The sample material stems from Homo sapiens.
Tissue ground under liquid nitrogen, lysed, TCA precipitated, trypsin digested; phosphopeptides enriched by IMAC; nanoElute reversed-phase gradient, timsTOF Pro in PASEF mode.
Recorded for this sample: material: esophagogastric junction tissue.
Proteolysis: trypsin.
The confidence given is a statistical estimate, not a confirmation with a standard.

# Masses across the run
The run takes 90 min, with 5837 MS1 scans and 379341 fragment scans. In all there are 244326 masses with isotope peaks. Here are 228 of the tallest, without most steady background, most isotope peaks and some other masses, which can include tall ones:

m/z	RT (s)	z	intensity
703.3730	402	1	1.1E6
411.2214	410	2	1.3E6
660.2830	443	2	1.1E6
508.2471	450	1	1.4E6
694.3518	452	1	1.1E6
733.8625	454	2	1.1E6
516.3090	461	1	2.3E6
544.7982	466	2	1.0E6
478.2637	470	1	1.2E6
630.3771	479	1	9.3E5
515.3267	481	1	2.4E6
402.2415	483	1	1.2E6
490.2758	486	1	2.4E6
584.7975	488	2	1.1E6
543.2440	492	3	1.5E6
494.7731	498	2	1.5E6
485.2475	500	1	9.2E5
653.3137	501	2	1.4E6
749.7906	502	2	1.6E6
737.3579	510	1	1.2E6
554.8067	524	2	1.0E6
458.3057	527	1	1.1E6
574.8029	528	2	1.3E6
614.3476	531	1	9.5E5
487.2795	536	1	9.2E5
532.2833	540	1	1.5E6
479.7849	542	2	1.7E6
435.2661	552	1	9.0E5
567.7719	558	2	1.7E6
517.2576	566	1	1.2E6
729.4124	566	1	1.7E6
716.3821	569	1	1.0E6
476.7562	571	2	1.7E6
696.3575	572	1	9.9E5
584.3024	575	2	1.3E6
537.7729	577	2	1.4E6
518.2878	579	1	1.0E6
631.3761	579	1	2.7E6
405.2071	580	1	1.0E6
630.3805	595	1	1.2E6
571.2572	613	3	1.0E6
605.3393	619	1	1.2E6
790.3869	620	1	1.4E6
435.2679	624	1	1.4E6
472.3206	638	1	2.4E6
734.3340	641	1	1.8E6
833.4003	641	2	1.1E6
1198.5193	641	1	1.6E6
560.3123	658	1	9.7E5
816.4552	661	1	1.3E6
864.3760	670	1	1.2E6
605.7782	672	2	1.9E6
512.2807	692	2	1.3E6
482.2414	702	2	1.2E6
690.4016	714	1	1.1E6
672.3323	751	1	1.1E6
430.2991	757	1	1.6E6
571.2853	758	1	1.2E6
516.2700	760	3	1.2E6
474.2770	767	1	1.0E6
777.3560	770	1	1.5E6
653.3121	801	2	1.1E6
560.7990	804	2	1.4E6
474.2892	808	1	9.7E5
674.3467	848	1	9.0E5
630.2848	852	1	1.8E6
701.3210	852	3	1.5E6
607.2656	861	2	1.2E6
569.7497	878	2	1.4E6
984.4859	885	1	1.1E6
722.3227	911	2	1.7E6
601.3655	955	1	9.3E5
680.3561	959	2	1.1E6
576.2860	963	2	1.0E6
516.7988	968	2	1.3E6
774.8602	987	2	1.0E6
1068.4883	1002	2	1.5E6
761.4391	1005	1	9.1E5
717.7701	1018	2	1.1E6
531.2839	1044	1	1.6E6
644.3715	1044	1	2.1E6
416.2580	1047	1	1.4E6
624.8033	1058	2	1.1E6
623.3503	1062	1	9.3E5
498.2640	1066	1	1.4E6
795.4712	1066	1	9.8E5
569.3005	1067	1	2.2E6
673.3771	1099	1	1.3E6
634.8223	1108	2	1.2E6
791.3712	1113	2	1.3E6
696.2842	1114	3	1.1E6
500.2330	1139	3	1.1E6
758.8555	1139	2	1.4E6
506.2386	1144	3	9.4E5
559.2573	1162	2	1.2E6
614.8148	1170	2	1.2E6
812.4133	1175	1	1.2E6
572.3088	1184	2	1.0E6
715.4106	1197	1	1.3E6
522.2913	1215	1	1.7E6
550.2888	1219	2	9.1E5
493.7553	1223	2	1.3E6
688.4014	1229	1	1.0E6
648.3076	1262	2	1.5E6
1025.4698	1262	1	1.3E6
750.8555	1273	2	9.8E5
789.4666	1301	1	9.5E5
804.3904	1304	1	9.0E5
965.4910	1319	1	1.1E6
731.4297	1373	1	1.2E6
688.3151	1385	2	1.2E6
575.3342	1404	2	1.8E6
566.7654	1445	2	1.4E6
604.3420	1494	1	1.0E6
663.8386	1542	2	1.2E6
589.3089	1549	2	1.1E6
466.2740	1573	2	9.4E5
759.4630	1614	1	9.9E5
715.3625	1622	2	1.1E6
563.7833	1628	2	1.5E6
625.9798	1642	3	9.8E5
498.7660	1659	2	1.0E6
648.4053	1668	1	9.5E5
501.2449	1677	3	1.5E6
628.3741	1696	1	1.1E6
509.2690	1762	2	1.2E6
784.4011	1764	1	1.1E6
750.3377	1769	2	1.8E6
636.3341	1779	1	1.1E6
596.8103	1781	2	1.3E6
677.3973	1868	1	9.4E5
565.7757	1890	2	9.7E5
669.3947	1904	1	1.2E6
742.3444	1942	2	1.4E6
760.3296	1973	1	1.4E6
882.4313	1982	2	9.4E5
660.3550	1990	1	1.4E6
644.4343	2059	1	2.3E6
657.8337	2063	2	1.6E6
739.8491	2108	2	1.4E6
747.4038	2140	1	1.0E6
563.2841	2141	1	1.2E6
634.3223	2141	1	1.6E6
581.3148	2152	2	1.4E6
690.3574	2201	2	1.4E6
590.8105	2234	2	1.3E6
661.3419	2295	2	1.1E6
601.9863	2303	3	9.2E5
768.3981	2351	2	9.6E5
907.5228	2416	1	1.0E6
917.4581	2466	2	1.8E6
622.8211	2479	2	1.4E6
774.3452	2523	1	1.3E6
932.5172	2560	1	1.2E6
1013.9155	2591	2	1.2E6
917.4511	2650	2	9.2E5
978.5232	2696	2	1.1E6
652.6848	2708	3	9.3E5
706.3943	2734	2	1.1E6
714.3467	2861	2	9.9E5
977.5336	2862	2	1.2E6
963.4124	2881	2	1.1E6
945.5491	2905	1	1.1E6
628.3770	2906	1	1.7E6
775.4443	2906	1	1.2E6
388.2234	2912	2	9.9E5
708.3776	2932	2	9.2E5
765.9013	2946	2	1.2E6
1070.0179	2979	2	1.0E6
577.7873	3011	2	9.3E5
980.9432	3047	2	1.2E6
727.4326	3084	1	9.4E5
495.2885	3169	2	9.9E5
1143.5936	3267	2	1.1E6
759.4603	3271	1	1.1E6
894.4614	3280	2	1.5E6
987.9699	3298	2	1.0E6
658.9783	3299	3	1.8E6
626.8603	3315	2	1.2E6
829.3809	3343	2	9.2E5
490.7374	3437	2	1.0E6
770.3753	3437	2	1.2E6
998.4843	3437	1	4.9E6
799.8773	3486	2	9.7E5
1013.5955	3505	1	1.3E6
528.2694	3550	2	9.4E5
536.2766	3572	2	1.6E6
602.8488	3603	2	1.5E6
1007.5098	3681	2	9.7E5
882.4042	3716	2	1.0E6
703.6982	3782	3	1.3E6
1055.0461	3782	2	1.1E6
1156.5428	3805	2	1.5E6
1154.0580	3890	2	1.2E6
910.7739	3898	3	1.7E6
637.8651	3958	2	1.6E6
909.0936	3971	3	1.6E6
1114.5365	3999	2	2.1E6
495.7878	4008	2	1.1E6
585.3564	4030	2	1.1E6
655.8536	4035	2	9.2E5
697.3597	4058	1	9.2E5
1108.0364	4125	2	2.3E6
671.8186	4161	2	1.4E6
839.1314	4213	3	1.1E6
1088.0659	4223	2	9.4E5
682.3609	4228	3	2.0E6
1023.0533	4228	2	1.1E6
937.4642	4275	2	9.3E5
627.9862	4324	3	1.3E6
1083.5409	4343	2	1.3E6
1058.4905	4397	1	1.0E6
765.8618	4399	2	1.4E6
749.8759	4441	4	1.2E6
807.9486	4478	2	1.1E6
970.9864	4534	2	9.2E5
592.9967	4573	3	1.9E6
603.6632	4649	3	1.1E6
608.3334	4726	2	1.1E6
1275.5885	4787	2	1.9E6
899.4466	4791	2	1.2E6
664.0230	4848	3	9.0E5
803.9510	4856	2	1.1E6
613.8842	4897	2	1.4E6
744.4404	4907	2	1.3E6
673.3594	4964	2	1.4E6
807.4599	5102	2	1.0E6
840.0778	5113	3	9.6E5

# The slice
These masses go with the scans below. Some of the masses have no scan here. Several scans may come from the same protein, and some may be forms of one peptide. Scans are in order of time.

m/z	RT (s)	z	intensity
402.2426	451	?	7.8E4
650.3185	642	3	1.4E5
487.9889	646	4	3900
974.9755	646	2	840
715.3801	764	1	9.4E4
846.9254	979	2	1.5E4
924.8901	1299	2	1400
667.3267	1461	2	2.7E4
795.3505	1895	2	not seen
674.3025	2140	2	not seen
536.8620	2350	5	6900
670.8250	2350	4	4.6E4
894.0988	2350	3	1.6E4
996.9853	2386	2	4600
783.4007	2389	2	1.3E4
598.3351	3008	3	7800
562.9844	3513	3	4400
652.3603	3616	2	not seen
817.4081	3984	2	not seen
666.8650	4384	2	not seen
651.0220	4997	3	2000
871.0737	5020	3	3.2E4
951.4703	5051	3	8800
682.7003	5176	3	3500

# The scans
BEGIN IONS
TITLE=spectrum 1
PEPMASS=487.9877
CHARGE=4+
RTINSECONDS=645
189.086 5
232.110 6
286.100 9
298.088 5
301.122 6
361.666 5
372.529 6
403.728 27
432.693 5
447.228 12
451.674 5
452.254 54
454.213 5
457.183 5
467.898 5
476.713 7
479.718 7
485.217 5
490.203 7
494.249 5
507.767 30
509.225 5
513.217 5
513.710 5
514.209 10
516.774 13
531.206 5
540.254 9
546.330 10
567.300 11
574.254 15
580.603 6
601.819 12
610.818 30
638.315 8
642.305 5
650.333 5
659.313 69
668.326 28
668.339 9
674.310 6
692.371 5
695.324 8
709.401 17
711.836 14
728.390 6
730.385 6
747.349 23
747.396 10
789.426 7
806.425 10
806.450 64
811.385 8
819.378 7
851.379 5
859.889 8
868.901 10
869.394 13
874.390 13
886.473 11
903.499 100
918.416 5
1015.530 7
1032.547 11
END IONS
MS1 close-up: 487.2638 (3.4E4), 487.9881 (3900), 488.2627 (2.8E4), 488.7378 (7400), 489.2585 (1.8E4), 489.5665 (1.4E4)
Assignments: 447.228 = y3 +YHK | 659.313 = y5 +PD | 918.416 = y7 +C[Carbamidomethyl]V | 711.836 = y11++ | 747.349 = y12++ +A | 811.385 = y13++ +Q | 868.901 = y14++ +D | 859.889 = y14-H2O++ | 507.767 = b9-NH3++
Top candidate: IVDQANRPHC[Carbamidomethyl]VPDYHK
Reliability: probable
Runners-up: -
Source protein: Zyxin (ZYX, Q15942)

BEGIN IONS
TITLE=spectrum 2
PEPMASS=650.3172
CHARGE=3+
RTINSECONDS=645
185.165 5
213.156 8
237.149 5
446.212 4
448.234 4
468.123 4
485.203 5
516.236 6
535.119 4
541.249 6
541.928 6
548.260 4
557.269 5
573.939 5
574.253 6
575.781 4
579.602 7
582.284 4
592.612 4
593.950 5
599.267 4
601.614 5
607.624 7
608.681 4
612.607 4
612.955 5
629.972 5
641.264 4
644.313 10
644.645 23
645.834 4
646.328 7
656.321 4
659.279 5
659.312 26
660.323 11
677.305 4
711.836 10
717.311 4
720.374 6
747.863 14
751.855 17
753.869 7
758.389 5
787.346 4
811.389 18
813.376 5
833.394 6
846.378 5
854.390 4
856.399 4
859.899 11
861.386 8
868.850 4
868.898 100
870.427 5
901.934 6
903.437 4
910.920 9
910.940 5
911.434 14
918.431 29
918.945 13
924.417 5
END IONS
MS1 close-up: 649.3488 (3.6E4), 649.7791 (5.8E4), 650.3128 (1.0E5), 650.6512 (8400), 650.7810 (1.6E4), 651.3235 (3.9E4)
The same neutral mass as scan 1, at another charge and at about the same time. The peaks in common include that scan's y5, y7, y11++, y13++ and y14++.
Assignments: 659.312 = y5 | 758.389 = y6 +V | 918.431 = y7 +C[Carbamidomethyl] | 711.836 = y11++ | 811.389 = y13++ +QA | 868.898 = y14++ +D | 579.602 = y14+++ | 213.156 = b2 +IV | 645.834 = b11++ | 751.855 = b13++ +PD | 833.394 = b14++ +Y | 901.934 = b15++ +H | 859.899 = y14-H2O++ | 185.165 = a2 | 644.313 = parent-H2O+++ | 644.645 = parent-NH3+++
Top candidate: IVDQANRPHC[Carbamidomethyl]VPDYHK
Reliability: secure
Runners-up: -
Source protein: Zyxin (ZYX, Q15942)

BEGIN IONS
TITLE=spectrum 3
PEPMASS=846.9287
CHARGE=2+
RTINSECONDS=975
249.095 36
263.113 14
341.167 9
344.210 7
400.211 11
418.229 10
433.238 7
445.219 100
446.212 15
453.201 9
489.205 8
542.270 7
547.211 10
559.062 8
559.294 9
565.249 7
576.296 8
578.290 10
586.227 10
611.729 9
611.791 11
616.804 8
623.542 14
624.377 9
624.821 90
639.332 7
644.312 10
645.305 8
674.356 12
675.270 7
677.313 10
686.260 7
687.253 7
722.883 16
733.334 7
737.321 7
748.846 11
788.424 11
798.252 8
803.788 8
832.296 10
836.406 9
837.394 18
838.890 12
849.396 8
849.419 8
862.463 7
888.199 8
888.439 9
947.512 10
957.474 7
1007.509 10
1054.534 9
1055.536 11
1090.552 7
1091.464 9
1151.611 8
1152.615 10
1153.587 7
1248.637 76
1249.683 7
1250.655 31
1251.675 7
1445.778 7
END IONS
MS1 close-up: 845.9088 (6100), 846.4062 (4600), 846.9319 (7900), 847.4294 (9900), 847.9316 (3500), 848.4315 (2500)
Assignments: 957.474 = y8 | 1054.534 = y9 +P | 576.296 = y10++ +P | 1248.637 = y11 +P | 624.821 = y11++ | 674.356 = y12++ +V | 722.883 = y13++ +P | 249.095 = b2 +[Gln->pyro-Glu]-QH | 445.219 = b4 +PV | 542.270 = b5 +P | 1055.536 = y9 iso1
Top candidate: [Gln->pyro-Glu]-QHPVPPPAQNQNQVR
Reliability: probable
Runners-up: -
Source protein: Zyxin (ZYX, Q15942)

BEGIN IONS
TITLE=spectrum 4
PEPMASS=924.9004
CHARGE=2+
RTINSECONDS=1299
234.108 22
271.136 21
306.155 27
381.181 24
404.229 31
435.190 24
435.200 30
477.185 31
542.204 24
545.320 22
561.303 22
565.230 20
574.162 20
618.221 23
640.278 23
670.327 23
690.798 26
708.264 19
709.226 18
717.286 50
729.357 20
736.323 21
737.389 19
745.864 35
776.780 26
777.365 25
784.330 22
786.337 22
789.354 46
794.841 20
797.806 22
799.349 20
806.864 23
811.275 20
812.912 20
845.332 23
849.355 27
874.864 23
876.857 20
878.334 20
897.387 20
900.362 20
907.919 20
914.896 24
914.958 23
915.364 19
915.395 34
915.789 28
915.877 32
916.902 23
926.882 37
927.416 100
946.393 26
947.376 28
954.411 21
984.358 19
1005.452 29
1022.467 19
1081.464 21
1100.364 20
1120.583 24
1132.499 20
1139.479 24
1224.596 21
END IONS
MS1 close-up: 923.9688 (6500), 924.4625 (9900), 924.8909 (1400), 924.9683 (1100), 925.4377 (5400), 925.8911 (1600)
Assignments: 306.155 = y2 +MR | 435.200 = y3 +E | 789.354 = y7 | 1132.499 = y11 | 618.221 = b6 | 717.286 = b7 +V | 845.332 = b8 +Q | 946.393 = b9 +T | 786.337 = y16-H2O++ | 1139.479 = b12-H2O | 915.877 = parent-H2O++
Top candidate: VC[Carbamidomethyl]AGDDVQTGGPGAEEMR
Reliability: probable
Runners-up: -
Source protein: DNA excision repair protein ERCC-5 (ERCC5, P28715)

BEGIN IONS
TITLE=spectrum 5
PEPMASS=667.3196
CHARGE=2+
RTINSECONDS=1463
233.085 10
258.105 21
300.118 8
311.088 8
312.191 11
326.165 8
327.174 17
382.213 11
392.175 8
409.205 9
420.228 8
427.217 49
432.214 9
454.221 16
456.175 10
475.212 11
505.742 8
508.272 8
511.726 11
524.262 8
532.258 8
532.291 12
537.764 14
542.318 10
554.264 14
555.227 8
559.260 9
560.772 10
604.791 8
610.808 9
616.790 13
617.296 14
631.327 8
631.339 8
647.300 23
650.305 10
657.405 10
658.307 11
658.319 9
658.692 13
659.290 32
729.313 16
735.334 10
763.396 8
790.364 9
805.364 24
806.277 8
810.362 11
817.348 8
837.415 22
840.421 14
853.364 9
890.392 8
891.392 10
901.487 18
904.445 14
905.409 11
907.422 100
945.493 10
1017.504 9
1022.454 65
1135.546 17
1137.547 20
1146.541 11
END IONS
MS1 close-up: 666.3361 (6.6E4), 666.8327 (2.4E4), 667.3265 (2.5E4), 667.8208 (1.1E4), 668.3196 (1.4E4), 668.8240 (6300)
Assignments: 432.214 = y3 +EQR | 647.300 = y5 +SQ | 810.362 = y6 +Y | 907.422 = y7 +P | 454.221 = y7++ | 1022.454 = y8 +D | 511.726 = y8++ | 1135.546 = y9 +L | 616.790 = y10++ +P | 312.191 = b3 +TPL | 427.217 = b4 +D | 524.262 = b5 +P | 890.392 = y7-NH3 | 559.260 = y9-H2O++ | 409.205 = b4-H2O | 658.319 = parent-H2O++ | 617.296 = y10++ iso1
Top candidate: TPLDPYSQEQR
Reliability: secure
Runners-up: -
Source protein: Engulfment and cell motility protein 3 (ELMO3, Q96BJ8)

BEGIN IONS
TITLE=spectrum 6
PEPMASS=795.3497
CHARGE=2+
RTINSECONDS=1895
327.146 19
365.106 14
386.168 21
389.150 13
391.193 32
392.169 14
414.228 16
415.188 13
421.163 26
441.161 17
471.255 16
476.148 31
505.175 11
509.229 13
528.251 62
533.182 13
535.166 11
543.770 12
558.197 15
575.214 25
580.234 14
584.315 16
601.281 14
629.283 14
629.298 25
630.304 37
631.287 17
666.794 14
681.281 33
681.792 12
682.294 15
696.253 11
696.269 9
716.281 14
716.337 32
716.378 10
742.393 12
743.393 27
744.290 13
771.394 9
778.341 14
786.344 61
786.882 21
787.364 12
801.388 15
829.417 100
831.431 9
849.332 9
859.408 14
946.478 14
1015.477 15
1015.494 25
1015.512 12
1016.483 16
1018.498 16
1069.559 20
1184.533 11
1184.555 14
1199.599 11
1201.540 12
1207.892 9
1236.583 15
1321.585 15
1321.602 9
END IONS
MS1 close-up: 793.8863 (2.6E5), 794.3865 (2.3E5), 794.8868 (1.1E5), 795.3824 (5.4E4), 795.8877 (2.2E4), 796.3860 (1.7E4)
Assignments: 391.193 = y3 +SER | 528.251 = y4 +H | 629.298 = y5 +T | 742.393 = y6 +L | 829.417 = y7 +S | 1015.494 = y8 +W | 543.770 = y9++ +A | 1201.540 = y10 +D | 601.281 = y10++ | 389.150 = b3 +EVC[Carbamidomethyl] | 575.214 = b5 +DA | 1184.533 = y10-NH3 | 786.344 = parent-H2O++ | 533.182 = int C[Carbamidomethyl]DAW
Top candidate: EVC[Carbamidomethyl]DAWSLTHSER
Reliability: secure
Runners-up: -
Source protein: Engulfment and cell motility protein 3 (ELMO3, Q96BJ8)

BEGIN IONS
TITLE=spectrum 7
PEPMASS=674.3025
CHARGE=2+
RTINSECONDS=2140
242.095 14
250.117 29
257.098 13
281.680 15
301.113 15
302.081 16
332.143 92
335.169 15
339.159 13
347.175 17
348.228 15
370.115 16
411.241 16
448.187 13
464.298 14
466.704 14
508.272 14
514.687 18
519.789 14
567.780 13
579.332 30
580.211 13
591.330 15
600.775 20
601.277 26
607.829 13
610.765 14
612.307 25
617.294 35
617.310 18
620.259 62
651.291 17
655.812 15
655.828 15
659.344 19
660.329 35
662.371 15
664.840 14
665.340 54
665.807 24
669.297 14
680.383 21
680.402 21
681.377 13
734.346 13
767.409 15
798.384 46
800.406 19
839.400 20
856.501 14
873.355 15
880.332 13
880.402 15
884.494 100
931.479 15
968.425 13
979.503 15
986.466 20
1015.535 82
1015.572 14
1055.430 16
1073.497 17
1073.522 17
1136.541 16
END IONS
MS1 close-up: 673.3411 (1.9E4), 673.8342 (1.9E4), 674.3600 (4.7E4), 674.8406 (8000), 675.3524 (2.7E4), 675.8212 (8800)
Assignments: 612.307 = y5 | 798.384 = y6 +W | 600.775 = y9++ +SEW | 873.355 = b6 | 1055.430 = b8-H2O | 665.807 = parent-NH3++ | 601.277 = y9++ iso1
Top candidate: FSEWWHEAQK
Reliability: probable
Runners-up: -
Source protein: DNA excision repair protein ERCC-5 (ERCC5, P28715)

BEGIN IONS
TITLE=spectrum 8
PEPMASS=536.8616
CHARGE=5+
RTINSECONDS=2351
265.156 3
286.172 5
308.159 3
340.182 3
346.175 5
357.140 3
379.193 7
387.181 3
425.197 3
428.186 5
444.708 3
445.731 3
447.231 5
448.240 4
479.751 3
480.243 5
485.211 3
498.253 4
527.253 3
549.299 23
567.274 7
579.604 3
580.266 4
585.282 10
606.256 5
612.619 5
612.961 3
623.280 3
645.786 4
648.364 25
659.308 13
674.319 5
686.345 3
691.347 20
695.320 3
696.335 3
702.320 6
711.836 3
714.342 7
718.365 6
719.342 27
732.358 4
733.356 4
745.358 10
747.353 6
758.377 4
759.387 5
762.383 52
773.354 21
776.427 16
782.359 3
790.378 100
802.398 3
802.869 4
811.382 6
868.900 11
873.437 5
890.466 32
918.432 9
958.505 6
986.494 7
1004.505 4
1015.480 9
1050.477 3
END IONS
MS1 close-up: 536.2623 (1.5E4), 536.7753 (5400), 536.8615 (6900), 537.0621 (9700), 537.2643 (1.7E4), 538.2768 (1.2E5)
Compared with scan 2, the neutral mass is about 731.34 Da heavier. Recurring here: that scan's y5, y6, y11++, y13++, y14++ and y14+++.
Assignments: 447.231 = y3 +YHK | 659.308 = y5 +PD | 758.377 = y6 +V | 711.836 = y11++ | 747.353 = y12++ +A | 811.382 = y13++ +Q | 868.900 = y14++ +D | 579.604 = y14+++ | 918.432 = y15++ +V | 612.619 = y15+++ | 340.182 = b3 +PLE | 498.253 = b5 +GT | 585.282 = b6 +S | 732.358 = b7 +F | 745.358 = b20+++ | 802.869 = y13-NH3++ | 379.193 = b4-H2O | 480.243 = b5-H2O | 567.274 = b6-H2O | 714.342 = b7-H2O | 873.437 = b16-NH3++
Top candidate: PLEGTSFIVDQANRPHC[Carbamidomethyl]VPDYHK
Reliability: secure
Runners-up: -
Source protein: Zyxin (ZYX, Q15942)

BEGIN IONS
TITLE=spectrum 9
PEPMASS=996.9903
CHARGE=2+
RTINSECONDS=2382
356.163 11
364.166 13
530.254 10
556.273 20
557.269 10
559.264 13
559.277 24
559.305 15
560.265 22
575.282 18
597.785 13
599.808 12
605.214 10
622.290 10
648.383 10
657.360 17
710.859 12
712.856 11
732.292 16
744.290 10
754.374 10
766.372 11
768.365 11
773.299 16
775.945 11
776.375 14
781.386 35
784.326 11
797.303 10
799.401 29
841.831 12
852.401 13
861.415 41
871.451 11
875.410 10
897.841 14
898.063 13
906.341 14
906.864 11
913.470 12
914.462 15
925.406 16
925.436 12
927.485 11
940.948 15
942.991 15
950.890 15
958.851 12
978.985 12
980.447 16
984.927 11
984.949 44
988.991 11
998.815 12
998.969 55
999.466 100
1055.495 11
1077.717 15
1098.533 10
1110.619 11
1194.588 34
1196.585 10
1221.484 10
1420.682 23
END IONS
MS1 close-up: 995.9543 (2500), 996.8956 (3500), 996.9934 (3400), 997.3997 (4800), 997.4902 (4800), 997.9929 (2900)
Assignments: 766.372 = y6 | 913.470 = y7 +F | 1194.588 = y10 +PPS | 861.415 = y16++ | 799.401 = b9 | 852.401 = y16-H2O++ | 556.273 = b7-H2O | 781.386 = b9-H2O
Top candidate: LSAGTGSPQPPSFTYAQQR
Reliability: uncertain
Runners-up: -
Source protein: Zyxin (ZYX, Q15942), if the peptide is right

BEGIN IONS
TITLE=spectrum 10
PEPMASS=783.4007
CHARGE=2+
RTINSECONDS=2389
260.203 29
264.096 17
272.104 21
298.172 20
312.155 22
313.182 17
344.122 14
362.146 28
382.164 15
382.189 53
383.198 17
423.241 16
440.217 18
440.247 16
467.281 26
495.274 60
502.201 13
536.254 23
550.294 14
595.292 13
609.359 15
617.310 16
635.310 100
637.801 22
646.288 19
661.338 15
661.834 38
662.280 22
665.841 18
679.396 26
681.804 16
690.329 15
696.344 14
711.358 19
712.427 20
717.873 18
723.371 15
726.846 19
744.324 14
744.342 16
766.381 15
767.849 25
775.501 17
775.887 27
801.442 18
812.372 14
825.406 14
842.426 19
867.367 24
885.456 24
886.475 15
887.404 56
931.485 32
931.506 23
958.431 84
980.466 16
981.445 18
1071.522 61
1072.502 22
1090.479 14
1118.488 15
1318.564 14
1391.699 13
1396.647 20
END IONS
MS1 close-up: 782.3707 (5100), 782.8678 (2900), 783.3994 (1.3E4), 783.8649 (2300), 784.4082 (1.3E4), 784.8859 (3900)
Assignments: 423.241 = y3 +FTR | 635.310 = y5 +PD | 887.404 = y7 +HD | 958.431 = y8 +A | 1071.522 = y9 +L | 536.254 = y9++ | 661.338 = y11++ +HL | 717.873 = y12++ +I | 382.189 = b3 +MIH | 495.274 = b4 +L | 679.396 = b6 +LA | 931.485 = b8 +HD | 1391.699 = b12 | 696.344 = b12++ | 617.310 = y5-H2O | 467.281 = a4
Top candidate: MIHLLAHDPDFTR
Reliability: secure
Runners-up: -
Source protein: Sister chromatid cohesion protein PDS5 homolog A (PDS5A, Q29RF7)

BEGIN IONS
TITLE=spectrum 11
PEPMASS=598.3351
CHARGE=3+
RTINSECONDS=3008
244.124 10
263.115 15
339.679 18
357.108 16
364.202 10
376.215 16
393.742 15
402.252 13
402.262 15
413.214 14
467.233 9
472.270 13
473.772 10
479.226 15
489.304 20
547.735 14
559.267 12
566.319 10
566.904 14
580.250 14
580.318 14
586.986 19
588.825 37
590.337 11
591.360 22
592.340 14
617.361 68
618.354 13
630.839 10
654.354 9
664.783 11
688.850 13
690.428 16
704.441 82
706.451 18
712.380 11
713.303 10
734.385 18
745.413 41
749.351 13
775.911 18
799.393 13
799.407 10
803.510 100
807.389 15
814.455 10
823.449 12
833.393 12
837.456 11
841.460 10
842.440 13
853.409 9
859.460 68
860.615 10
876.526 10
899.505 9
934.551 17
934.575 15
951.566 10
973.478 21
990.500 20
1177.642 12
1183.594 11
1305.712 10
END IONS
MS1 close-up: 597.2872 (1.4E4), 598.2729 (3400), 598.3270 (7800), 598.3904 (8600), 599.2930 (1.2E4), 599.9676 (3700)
Assignments: 376.215 = y3 +QTK | 489.304 = y4 +L | 617.361 = y5 +Q | 745.413 = y6 +Q | 859.460 = y7 +N | 990.500 = y8 +M | 734.385 = y12++ | 704.441 = b6 | 803.510 = b7 +V | 402.262 = b7++ | 934.551 = b8 +M | 588.825 = b10++ +NQ | 472.270 = y4-NH3 | 364.202 = y6-H2O++ | 841.460 = y7-H2O | 842.440 = y7-NH3 | 973.478 = y8-NH3 | 393.742 = b7-NH3++ | 580.318 = b10-NH3++ | 592.340 = parent-H2O+++
Top candidate: LLVHLQVMNQQLQTK
Reliability: secure
Runners-up: -
Source protein: Engulfment and cell motility protein 3 (ELMO3, Q96BJ8)

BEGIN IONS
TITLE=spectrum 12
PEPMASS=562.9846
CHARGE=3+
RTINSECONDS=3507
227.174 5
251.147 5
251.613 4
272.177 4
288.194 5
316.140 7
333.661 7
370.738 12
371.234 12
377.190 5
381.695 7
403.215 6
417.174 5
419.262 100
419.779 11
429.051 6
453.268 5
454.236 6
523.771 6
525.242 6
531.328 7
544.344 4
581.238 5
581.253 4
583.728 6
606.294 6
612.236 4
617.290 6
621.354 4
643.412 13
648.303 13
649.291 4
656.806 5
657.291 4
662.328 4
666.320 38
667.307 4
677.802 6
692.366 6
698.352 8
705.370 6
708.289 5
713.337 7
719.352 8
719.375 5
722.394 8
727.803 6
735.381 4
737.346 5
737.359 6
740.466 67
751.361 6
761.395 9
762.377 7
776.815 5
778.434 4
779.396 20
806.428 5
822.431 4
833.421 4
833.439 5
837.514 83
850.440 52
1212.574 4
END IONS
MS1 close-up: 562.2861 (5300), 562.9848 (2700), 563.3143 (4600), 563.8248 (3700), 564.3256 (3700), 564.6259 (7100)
Assignments: 643.412 = y5 | 740.466 = y6 +P | 370.738 = y6++ | 837.514 = y7 +P | 419.262 = y7++ | 251.147 = b2 +LH | 666.320 = b6 | 333.661 = b6++ | 779.396 = b7 +L | 850.440 = b8 +A | 778.434 = y14-H2O++ | 648.303 = b6-H2O | 649.291 = b6-NH3 | 761.395 = b7-H2O | 762.377 = b7-NH3 | 381.695 = b7-NH3++ | 833.421 = b8-NH3 | 227.174 = int IL | 453.268 = int PILE
Top candidate: LHQEGTLAPPILELR
Reliability: probable
Runners-up: -
Source protein: Engulfment and cell motility protein 3 (ELMO3, Q96BJ8)

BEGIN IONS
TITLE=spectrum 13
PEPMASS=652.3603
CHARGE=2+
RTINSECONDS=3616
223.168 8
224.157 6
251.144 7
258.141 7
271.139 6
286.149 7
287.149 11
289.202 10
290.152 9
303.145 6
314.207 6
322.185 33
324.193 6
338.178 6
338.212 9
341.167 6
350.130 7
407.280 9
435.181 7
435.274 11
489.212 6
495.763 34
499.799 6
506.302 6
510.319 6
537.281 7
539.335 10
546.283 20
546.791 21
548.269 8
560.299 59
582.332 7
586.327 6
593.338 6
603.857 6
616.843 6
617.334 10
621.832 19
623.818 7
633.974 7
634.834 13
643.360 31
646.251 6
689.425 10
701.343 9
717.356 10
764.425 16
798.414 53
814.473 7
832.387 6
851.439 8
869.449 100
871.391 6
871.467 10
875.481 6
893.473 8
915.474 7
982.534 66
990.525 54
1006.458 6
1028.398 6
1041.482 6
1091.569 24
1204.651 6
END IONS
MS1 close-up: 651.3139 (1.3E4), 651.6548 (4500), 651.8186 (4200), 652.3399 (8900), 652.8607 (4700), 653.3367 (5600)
Assignments: 582.332 = y4 | 798.414 = y6 +SE | 982.534 = y8 +LA | 560.299 = y9++ +H | 616.843 = y10++ +L | 322.185 = b3 +ALH | 435.274 = b4 +L | 506.302 = b5 +A | 593.338 = b6 +S | 869.449 = b8 +EF | 851.439 = b8-H2O | 643.360 = parent-H2O++
Top candidate: ALHLASEFFLR
Reliability: secure
Runners-up: -
Source protein: Sister chromatid cohesion protein PDS5 homolog A (PDS5A, Q29RF7)

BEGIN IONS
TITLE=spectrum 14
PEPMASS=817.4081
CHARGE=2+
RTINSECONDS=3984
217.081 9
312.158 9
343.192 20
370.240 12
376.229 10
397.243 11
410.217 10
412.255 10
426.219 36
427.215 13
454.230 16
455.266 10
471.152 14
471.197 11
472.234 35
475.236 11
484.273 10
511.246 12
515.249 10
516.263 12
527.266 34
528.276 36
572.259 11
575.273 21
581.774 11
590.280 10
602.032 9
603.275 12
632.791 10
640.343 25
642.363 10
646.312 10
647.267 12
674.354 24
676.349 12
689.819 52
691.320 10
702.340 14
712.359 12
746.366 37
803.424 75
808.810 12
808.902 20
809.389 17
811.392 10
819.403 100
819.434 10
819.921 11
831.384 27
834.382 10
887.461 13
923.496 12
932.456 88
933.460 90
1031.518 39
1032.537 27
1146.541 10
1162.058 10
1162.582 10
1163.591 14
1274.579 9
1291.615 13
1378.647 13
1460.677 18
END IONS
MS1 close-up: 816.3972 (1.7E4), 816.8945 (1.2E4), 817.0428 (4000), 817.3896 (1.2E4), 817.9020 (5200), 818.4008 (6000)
Assignments: 426.219 = y3 +HNR | 527.266 = y4 +T | 640.343 = y5 +I | 803.424 = y6 +Y | 932.456 = y7 +E | 1031.518 = y8 +V | 516.263 = y8++ | 1162.582 = y9 +M | 581.774 = y9++ | 1291.615 = y10 +E | 646.312 = y10++ | 1378.647 = y11 +S | 689.819 = y11++ | 746.366 = y12++ +L | 343.192 = b4 | 472.234 = b5 +E | 603.275 = b6 +M | 702.340 = b7 +V | 831.384 = b8 +E | 1274.579 = y10-NH3 | 454.230 = b5-H2O | 674.354 = a7 | 808.902 = parent-NH3++ | 217.081 = int SE | 933.460 = y7 iso1
Top candidate: AALSEMVEYITHNR
Reliability: secure
Runners-up: -
Source protein: Serine/threonine-protein phosphatase 2A 56 kDa regulatory subunit gamma isoform (PPP2R5C, Q13362)

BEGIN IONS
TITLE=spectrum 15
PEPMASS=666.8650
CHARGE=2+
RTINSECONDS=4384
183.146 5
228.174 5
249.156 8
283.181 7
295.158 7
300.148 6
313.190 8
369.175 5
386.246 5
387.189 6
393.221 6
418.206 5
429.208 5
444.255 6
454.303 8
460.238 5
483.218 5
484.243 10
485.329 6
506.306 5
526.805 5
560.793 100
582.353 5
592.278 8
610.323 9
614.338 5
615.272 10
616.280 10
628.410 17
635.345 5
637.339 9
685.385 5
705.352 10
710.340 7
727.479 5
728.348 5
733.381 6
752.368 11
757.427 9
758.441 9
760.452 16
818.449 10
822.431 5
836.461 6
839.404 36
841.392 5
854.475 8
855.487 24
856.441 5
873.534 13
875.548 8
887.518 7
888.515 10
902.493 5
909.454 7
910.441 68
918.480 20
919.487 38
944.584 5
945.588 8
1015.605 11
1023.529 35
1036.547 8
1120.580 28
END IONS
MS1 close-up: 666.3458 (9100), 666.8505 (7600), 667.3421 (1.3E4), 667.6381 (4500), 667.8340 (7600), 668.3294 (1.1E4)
Assignments: 393.221 = y3 +FAR | 506.306 = y4 +I | 637.339 = y5 +M | 752.368 = y6 +D | 839.404 = y7 +S | 910.441 = y8 +A | 1023.529 = y9 +L | 1120.580 = y10 +P | 560.793 = y10++ | 610.323 = y11++ +V
Top candidate: LVPLASDMIFAR
Reliability: secure
Runners-up: -
Source protein: Engulfment and cell motility protein 3 (ELMO3, Q96BJ8)

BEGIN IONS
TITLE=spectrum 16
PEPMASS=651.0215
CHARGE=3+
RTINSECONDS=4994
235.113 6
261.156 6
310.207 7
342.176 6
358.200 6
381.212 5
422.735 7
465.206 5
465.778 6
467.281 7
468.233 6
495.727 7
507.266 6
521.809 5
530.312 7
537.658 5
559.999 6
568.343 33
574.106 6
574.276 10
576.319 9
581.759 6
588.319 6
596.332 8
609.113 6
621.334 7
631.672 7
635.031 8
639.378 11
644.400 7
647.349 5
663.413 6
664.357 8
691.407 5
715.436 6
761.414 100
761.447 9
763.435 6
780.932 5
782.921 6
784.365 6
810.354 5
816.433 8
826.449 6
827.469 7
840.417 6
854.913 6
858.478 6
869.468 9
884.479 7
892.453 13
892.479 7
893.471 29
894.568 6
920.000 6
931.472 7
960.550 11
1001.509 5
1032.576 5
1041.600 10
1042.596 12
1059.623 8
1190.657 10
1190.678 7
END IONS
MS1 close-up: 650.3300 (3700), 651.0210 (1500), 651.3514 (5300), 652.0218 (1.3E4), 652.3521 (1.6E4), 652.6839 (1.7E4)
Assignments: 664.357 = y5 | 761.414 = y6 +P | 381.212 = y6++ | 892.453 = y7 +M | 596.332 = y10++ +LSV | 647.349 = b6 | 960.550 = b9 +LLS | 1059.623 = b10 +V | 530.312 = b10++ | 1190.657 = b11 +M | 1041.600 = b10-H2O | 1042.596 = b10-H2O iso1
Top candidate: AIDPHLLLSVMPQLEFK
Reliability: favoured
Runners-up: -
Source protein: Sister chromatid cohesion protein PDS5 homolog A (PDS5A, Q29RF7), if the peptide is right

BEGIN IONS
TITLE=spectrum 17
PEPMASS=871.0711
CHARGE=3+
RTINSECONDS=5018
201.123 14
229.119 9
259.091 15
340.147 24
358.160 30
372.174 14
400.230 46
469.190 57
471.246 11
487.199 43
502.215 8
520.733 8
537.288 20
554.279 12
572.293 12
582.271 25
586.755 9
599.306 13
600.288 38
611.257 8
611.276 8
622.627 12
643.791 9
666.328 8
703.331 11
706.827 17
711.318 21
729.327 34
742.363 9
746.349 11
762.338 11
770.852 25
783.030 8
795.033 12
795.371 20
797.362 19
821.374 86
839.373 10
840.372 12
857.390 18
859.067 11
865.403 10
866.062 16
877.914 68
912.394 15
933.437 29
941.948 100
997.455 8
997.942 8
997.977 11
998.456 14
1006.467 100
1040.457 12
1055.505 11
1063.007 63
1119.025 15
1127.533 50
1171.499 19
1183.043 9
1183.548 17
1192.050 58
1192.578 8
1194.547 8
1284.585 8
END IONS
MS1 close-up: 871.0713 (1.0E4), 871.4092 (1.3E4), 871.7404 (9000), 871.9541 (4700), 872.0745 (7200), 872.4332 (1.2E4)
Assignments: 400.230 = y3 +PQR | 537.288 = y4 +H | 666.328 = y5 +E | 797.362 = y6 +M | 912.394 = y7 +D | 1040.457 = y8 +Q | 520.733 = y8++ | 1171.499 = y9 +M | 1284.585 = y10 +L | 706.827 = y11++ +Q | 770.852 = y12++ +Q | 821.374 = y13++ +T | 877.914 = y14++ +L | 941.948 = y15++ +Q | 1006.467 = y16++ +E | 1063.007 = y17++ +L | 1127.533 = y18++ +E | 1192.050 = y19++ +E | 795.033 = y19+++ | 229.119 = b2 +EV | 358.160 = b3 +E | 487.199 = b4 +E | 600.288 = b5 +L | 729.327 = b6 +E | 857.390 = b7 +Q | 762.338 = y12-NH3++ | 933.437 = y15-NH3++ | 997.455 = y16-H2O++ | 997.942 = y16-NH3++ | 1119.025 = y18-NH3++ | 1183.043 = y19-H2O++ | 1183.548 = y19-NH3++ | 340.147 = b3-H2O | 469.190 = b4-H2O | 582.271 = b5-H2O | 711.318 = b6-H2O | 839.373 = b7-H2O | 840.372 = b7-NH3 | 201.123 = a2 | 572.293 = a5 | 865.403 = parent-NH3+++ | 259.091 = int EE | 372.174 = int EEL | 471.246 = int VEEL | 795.371 = y19+++ iso1
Top candidate: EVEELEQLTQQLMQDMEHPQR
Reliability: secure
Runners-up: -
Source protein: Zyxin (ZYX, Q15942)

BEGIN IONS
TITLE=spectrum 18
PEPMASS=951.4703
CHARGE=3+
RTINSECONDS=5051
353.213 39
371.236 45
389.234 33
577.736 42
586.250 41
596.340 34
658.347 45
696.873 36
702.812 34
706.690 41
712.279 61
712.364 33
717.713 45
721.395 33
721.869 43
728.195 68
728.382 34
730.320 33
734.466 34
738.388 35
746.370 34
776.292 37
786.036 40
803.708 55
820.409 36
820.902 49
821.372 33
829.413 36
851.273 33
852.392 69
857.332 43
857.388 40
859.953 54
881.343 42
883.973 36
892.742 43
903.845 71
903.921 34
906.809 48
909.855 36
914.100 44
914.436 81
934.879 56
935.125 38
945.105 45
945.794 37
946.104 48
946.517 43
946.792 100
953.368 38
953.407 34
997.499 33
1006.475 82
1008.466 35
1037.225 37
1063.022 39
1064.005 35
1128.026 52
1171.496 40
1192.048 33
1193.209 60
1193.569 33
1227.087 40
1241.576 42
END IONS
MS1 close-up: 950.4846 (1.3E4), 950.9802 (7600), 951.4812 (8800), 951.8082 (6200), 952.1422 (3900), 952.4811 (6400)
Assignments: 1171.496 = y9 | 586.250 = y9++ | 821.372 = y13++ | 1006.475 = y16++ +EQL | 1063.022 = y17++ +L | 1192.048 = y19++ +EE | 1241.576 = y20++ +V | 371.236 = b3 +LKE | 728.382 = b6 +VEE | 1227.087 = b20++ | 577.736 = y9-NH3++ | 353.213 = b3-H2O | 712.364 = b12-NH3++ | 945.794 = parent-NH3+++
Top candidate: LKEVEELEQLTQQLMQDMEHPQR
Reliability: uncertain
Runners-up: -
Source protein: Zyxin (ZYX, Q15942), if the peptide is right

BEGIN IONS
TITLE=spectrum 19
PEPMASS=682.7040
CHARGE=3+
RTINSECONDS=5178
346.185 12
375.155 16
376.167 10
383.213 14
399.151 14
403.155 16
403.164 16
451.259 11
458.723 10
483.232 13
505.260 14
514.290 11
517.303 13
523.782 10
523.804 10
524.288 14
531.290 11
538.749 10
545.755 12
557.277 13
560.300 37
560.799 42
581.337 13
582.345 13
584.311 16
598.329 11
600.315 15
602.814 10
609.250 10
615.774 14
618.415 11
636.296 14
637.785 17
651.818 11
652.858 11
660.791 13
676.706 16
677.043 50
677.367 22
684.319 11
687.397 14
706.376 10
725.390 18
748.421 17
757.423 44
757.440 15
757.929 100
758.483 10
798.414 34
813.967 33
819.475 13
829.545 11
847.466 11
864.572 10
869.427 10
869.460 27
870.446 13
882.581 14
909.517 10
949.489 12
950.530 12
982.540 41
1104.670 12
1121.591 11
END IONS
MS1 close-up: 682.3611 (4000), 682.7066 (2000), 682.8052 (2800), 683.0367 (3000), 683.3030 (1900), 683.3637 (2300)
Against scan 13, this peptide measures about 742.38 Da heavier. The peaks in common include that scan's y4, y6, y8 and y9++.
Assignments: 582.345 = y4 | 798.414 = y6 +SE | 869.460 = y7 +A | 982.540 = y8 +L | 560.300 = y9++ +H | 757.423 = y13++ | 813.967 = y14++ +L | 748.421 = y13-H2O++ | 950.530 = y16-H2O++ | 403.164 = b3-NH3 | 725.390 = b6-H2O | 909.517 = b8-H2O | 524.288 = b9-NH3++ | 676.706 = parent-H2O+++ | 677.043 = parent-NH3+++ | 560.799 = y9++ iso1
Top candidate: QQYLPLALHLASEFFLR
Reliability: probable
Runners-up: -
Source protein: Sister chromatid cohesion protein PDS5 homolog A (PDS5A, Q29RF7)

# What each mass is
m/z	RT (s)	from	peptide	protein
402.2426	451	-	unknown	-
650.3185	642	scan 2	IVDQANRPHC[Carbamidomethyl]VPDYHK	ZYX
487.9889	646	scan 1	IVDQANRPHC[Carbamidomethyl]VPDYHK	ZYX
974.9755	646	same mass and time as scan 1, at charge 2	IVDQANRPHC[Carbamidomethyl]VPDYHK	ZYX
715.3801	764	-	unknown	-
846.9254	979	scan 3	[Gln->pyro-Glu]-QHPVPPPAQNQNQVR	ZYX
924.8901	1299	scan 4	VC[Carbamidomethyl]AGDDVQTGGPGAEEMR	ERCC5
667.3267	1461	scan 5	TPLDPYSQEQR	ELMO3
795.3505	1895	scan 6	EVC[Carbamidomethyl]DAWSLTHSER	ELMO3
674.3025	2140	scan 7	FSEWWHEAQK	ERCC5
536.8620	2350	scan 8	PLEGTSFIVDQANRPHC[Carbamidomethyl]VPDYHK	ZYX
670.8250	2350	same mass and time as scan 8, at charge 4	PLEGTSFIVDQANRPHC[Carbamidomethyl]VPDYHK	ZYX
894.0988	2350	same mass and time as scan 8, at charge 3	PLEGTSFIVDQANRPHC[Carbamidomethyl]VPDYHK	ZYX
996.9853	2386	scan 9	LSAGTGSPQPPSFTYAQQR (uncertain)	ZYX, if the peptide is right
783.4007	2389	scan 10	MIHLLAHDPDFTR	PDS5A
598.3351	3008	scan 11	LLVHLQVMNQQLQTK	ELMO3
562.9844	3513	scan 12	LHQEGTLAPPILELR	ELMO3
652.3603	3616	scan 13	ALHLASEFFLR	PDS5A
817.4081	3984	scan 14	AALSEMVEYITHNR	PPP2R5C
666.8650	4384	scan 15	LVPLASDMIFAR	ELMO3
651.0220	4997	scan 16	AIDPHLLLSVMPQLEFK (uncertain)	PDS5A, if the peptide is right
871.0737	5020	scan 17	EVEELEQLTQQLMQDMEHPQR	ZYX
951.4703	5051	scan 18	LKEVEELEQLTQQLMQDMEHPQR (only a guess)	ZYX, if the peptide is right
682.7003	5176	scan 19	QQYLPLALHLASEFFLR	PDS5A

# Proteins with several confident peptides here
- Scans 1, 2, 3, 8 and 17: 4 peptides of Zyxin (ZYX, Q15942). These scans cover residues 329-343, 355-375 and 476-498 of its 572 residues. Scans 9 and 18 may belong here too.
- Scans 4 and 7: 2 peptides of DNA excision repair protein ERCC-5 (ERCC5, P28715). These scans cover residues 403-420 and 892-901 of its 1186 residues.
- Scans 5, 6, 11, 12 and 15: 5 peptides of Engulfment and cell motility protein 3 (ELMO3, Q96BJ8). These scans cover residues 36-48, 107-118, 216-230, 299-309 and 510-524 of its 720 residues.
- Scans 10, 13 and 19: 3 peptides of Sister chromatid cohesion protein PDS5 homolog A (PDS5A, Q29RF7). These scans cover residues 64-80 and 1005-1017 of its 1337 residues. Scan 16 may belong here too.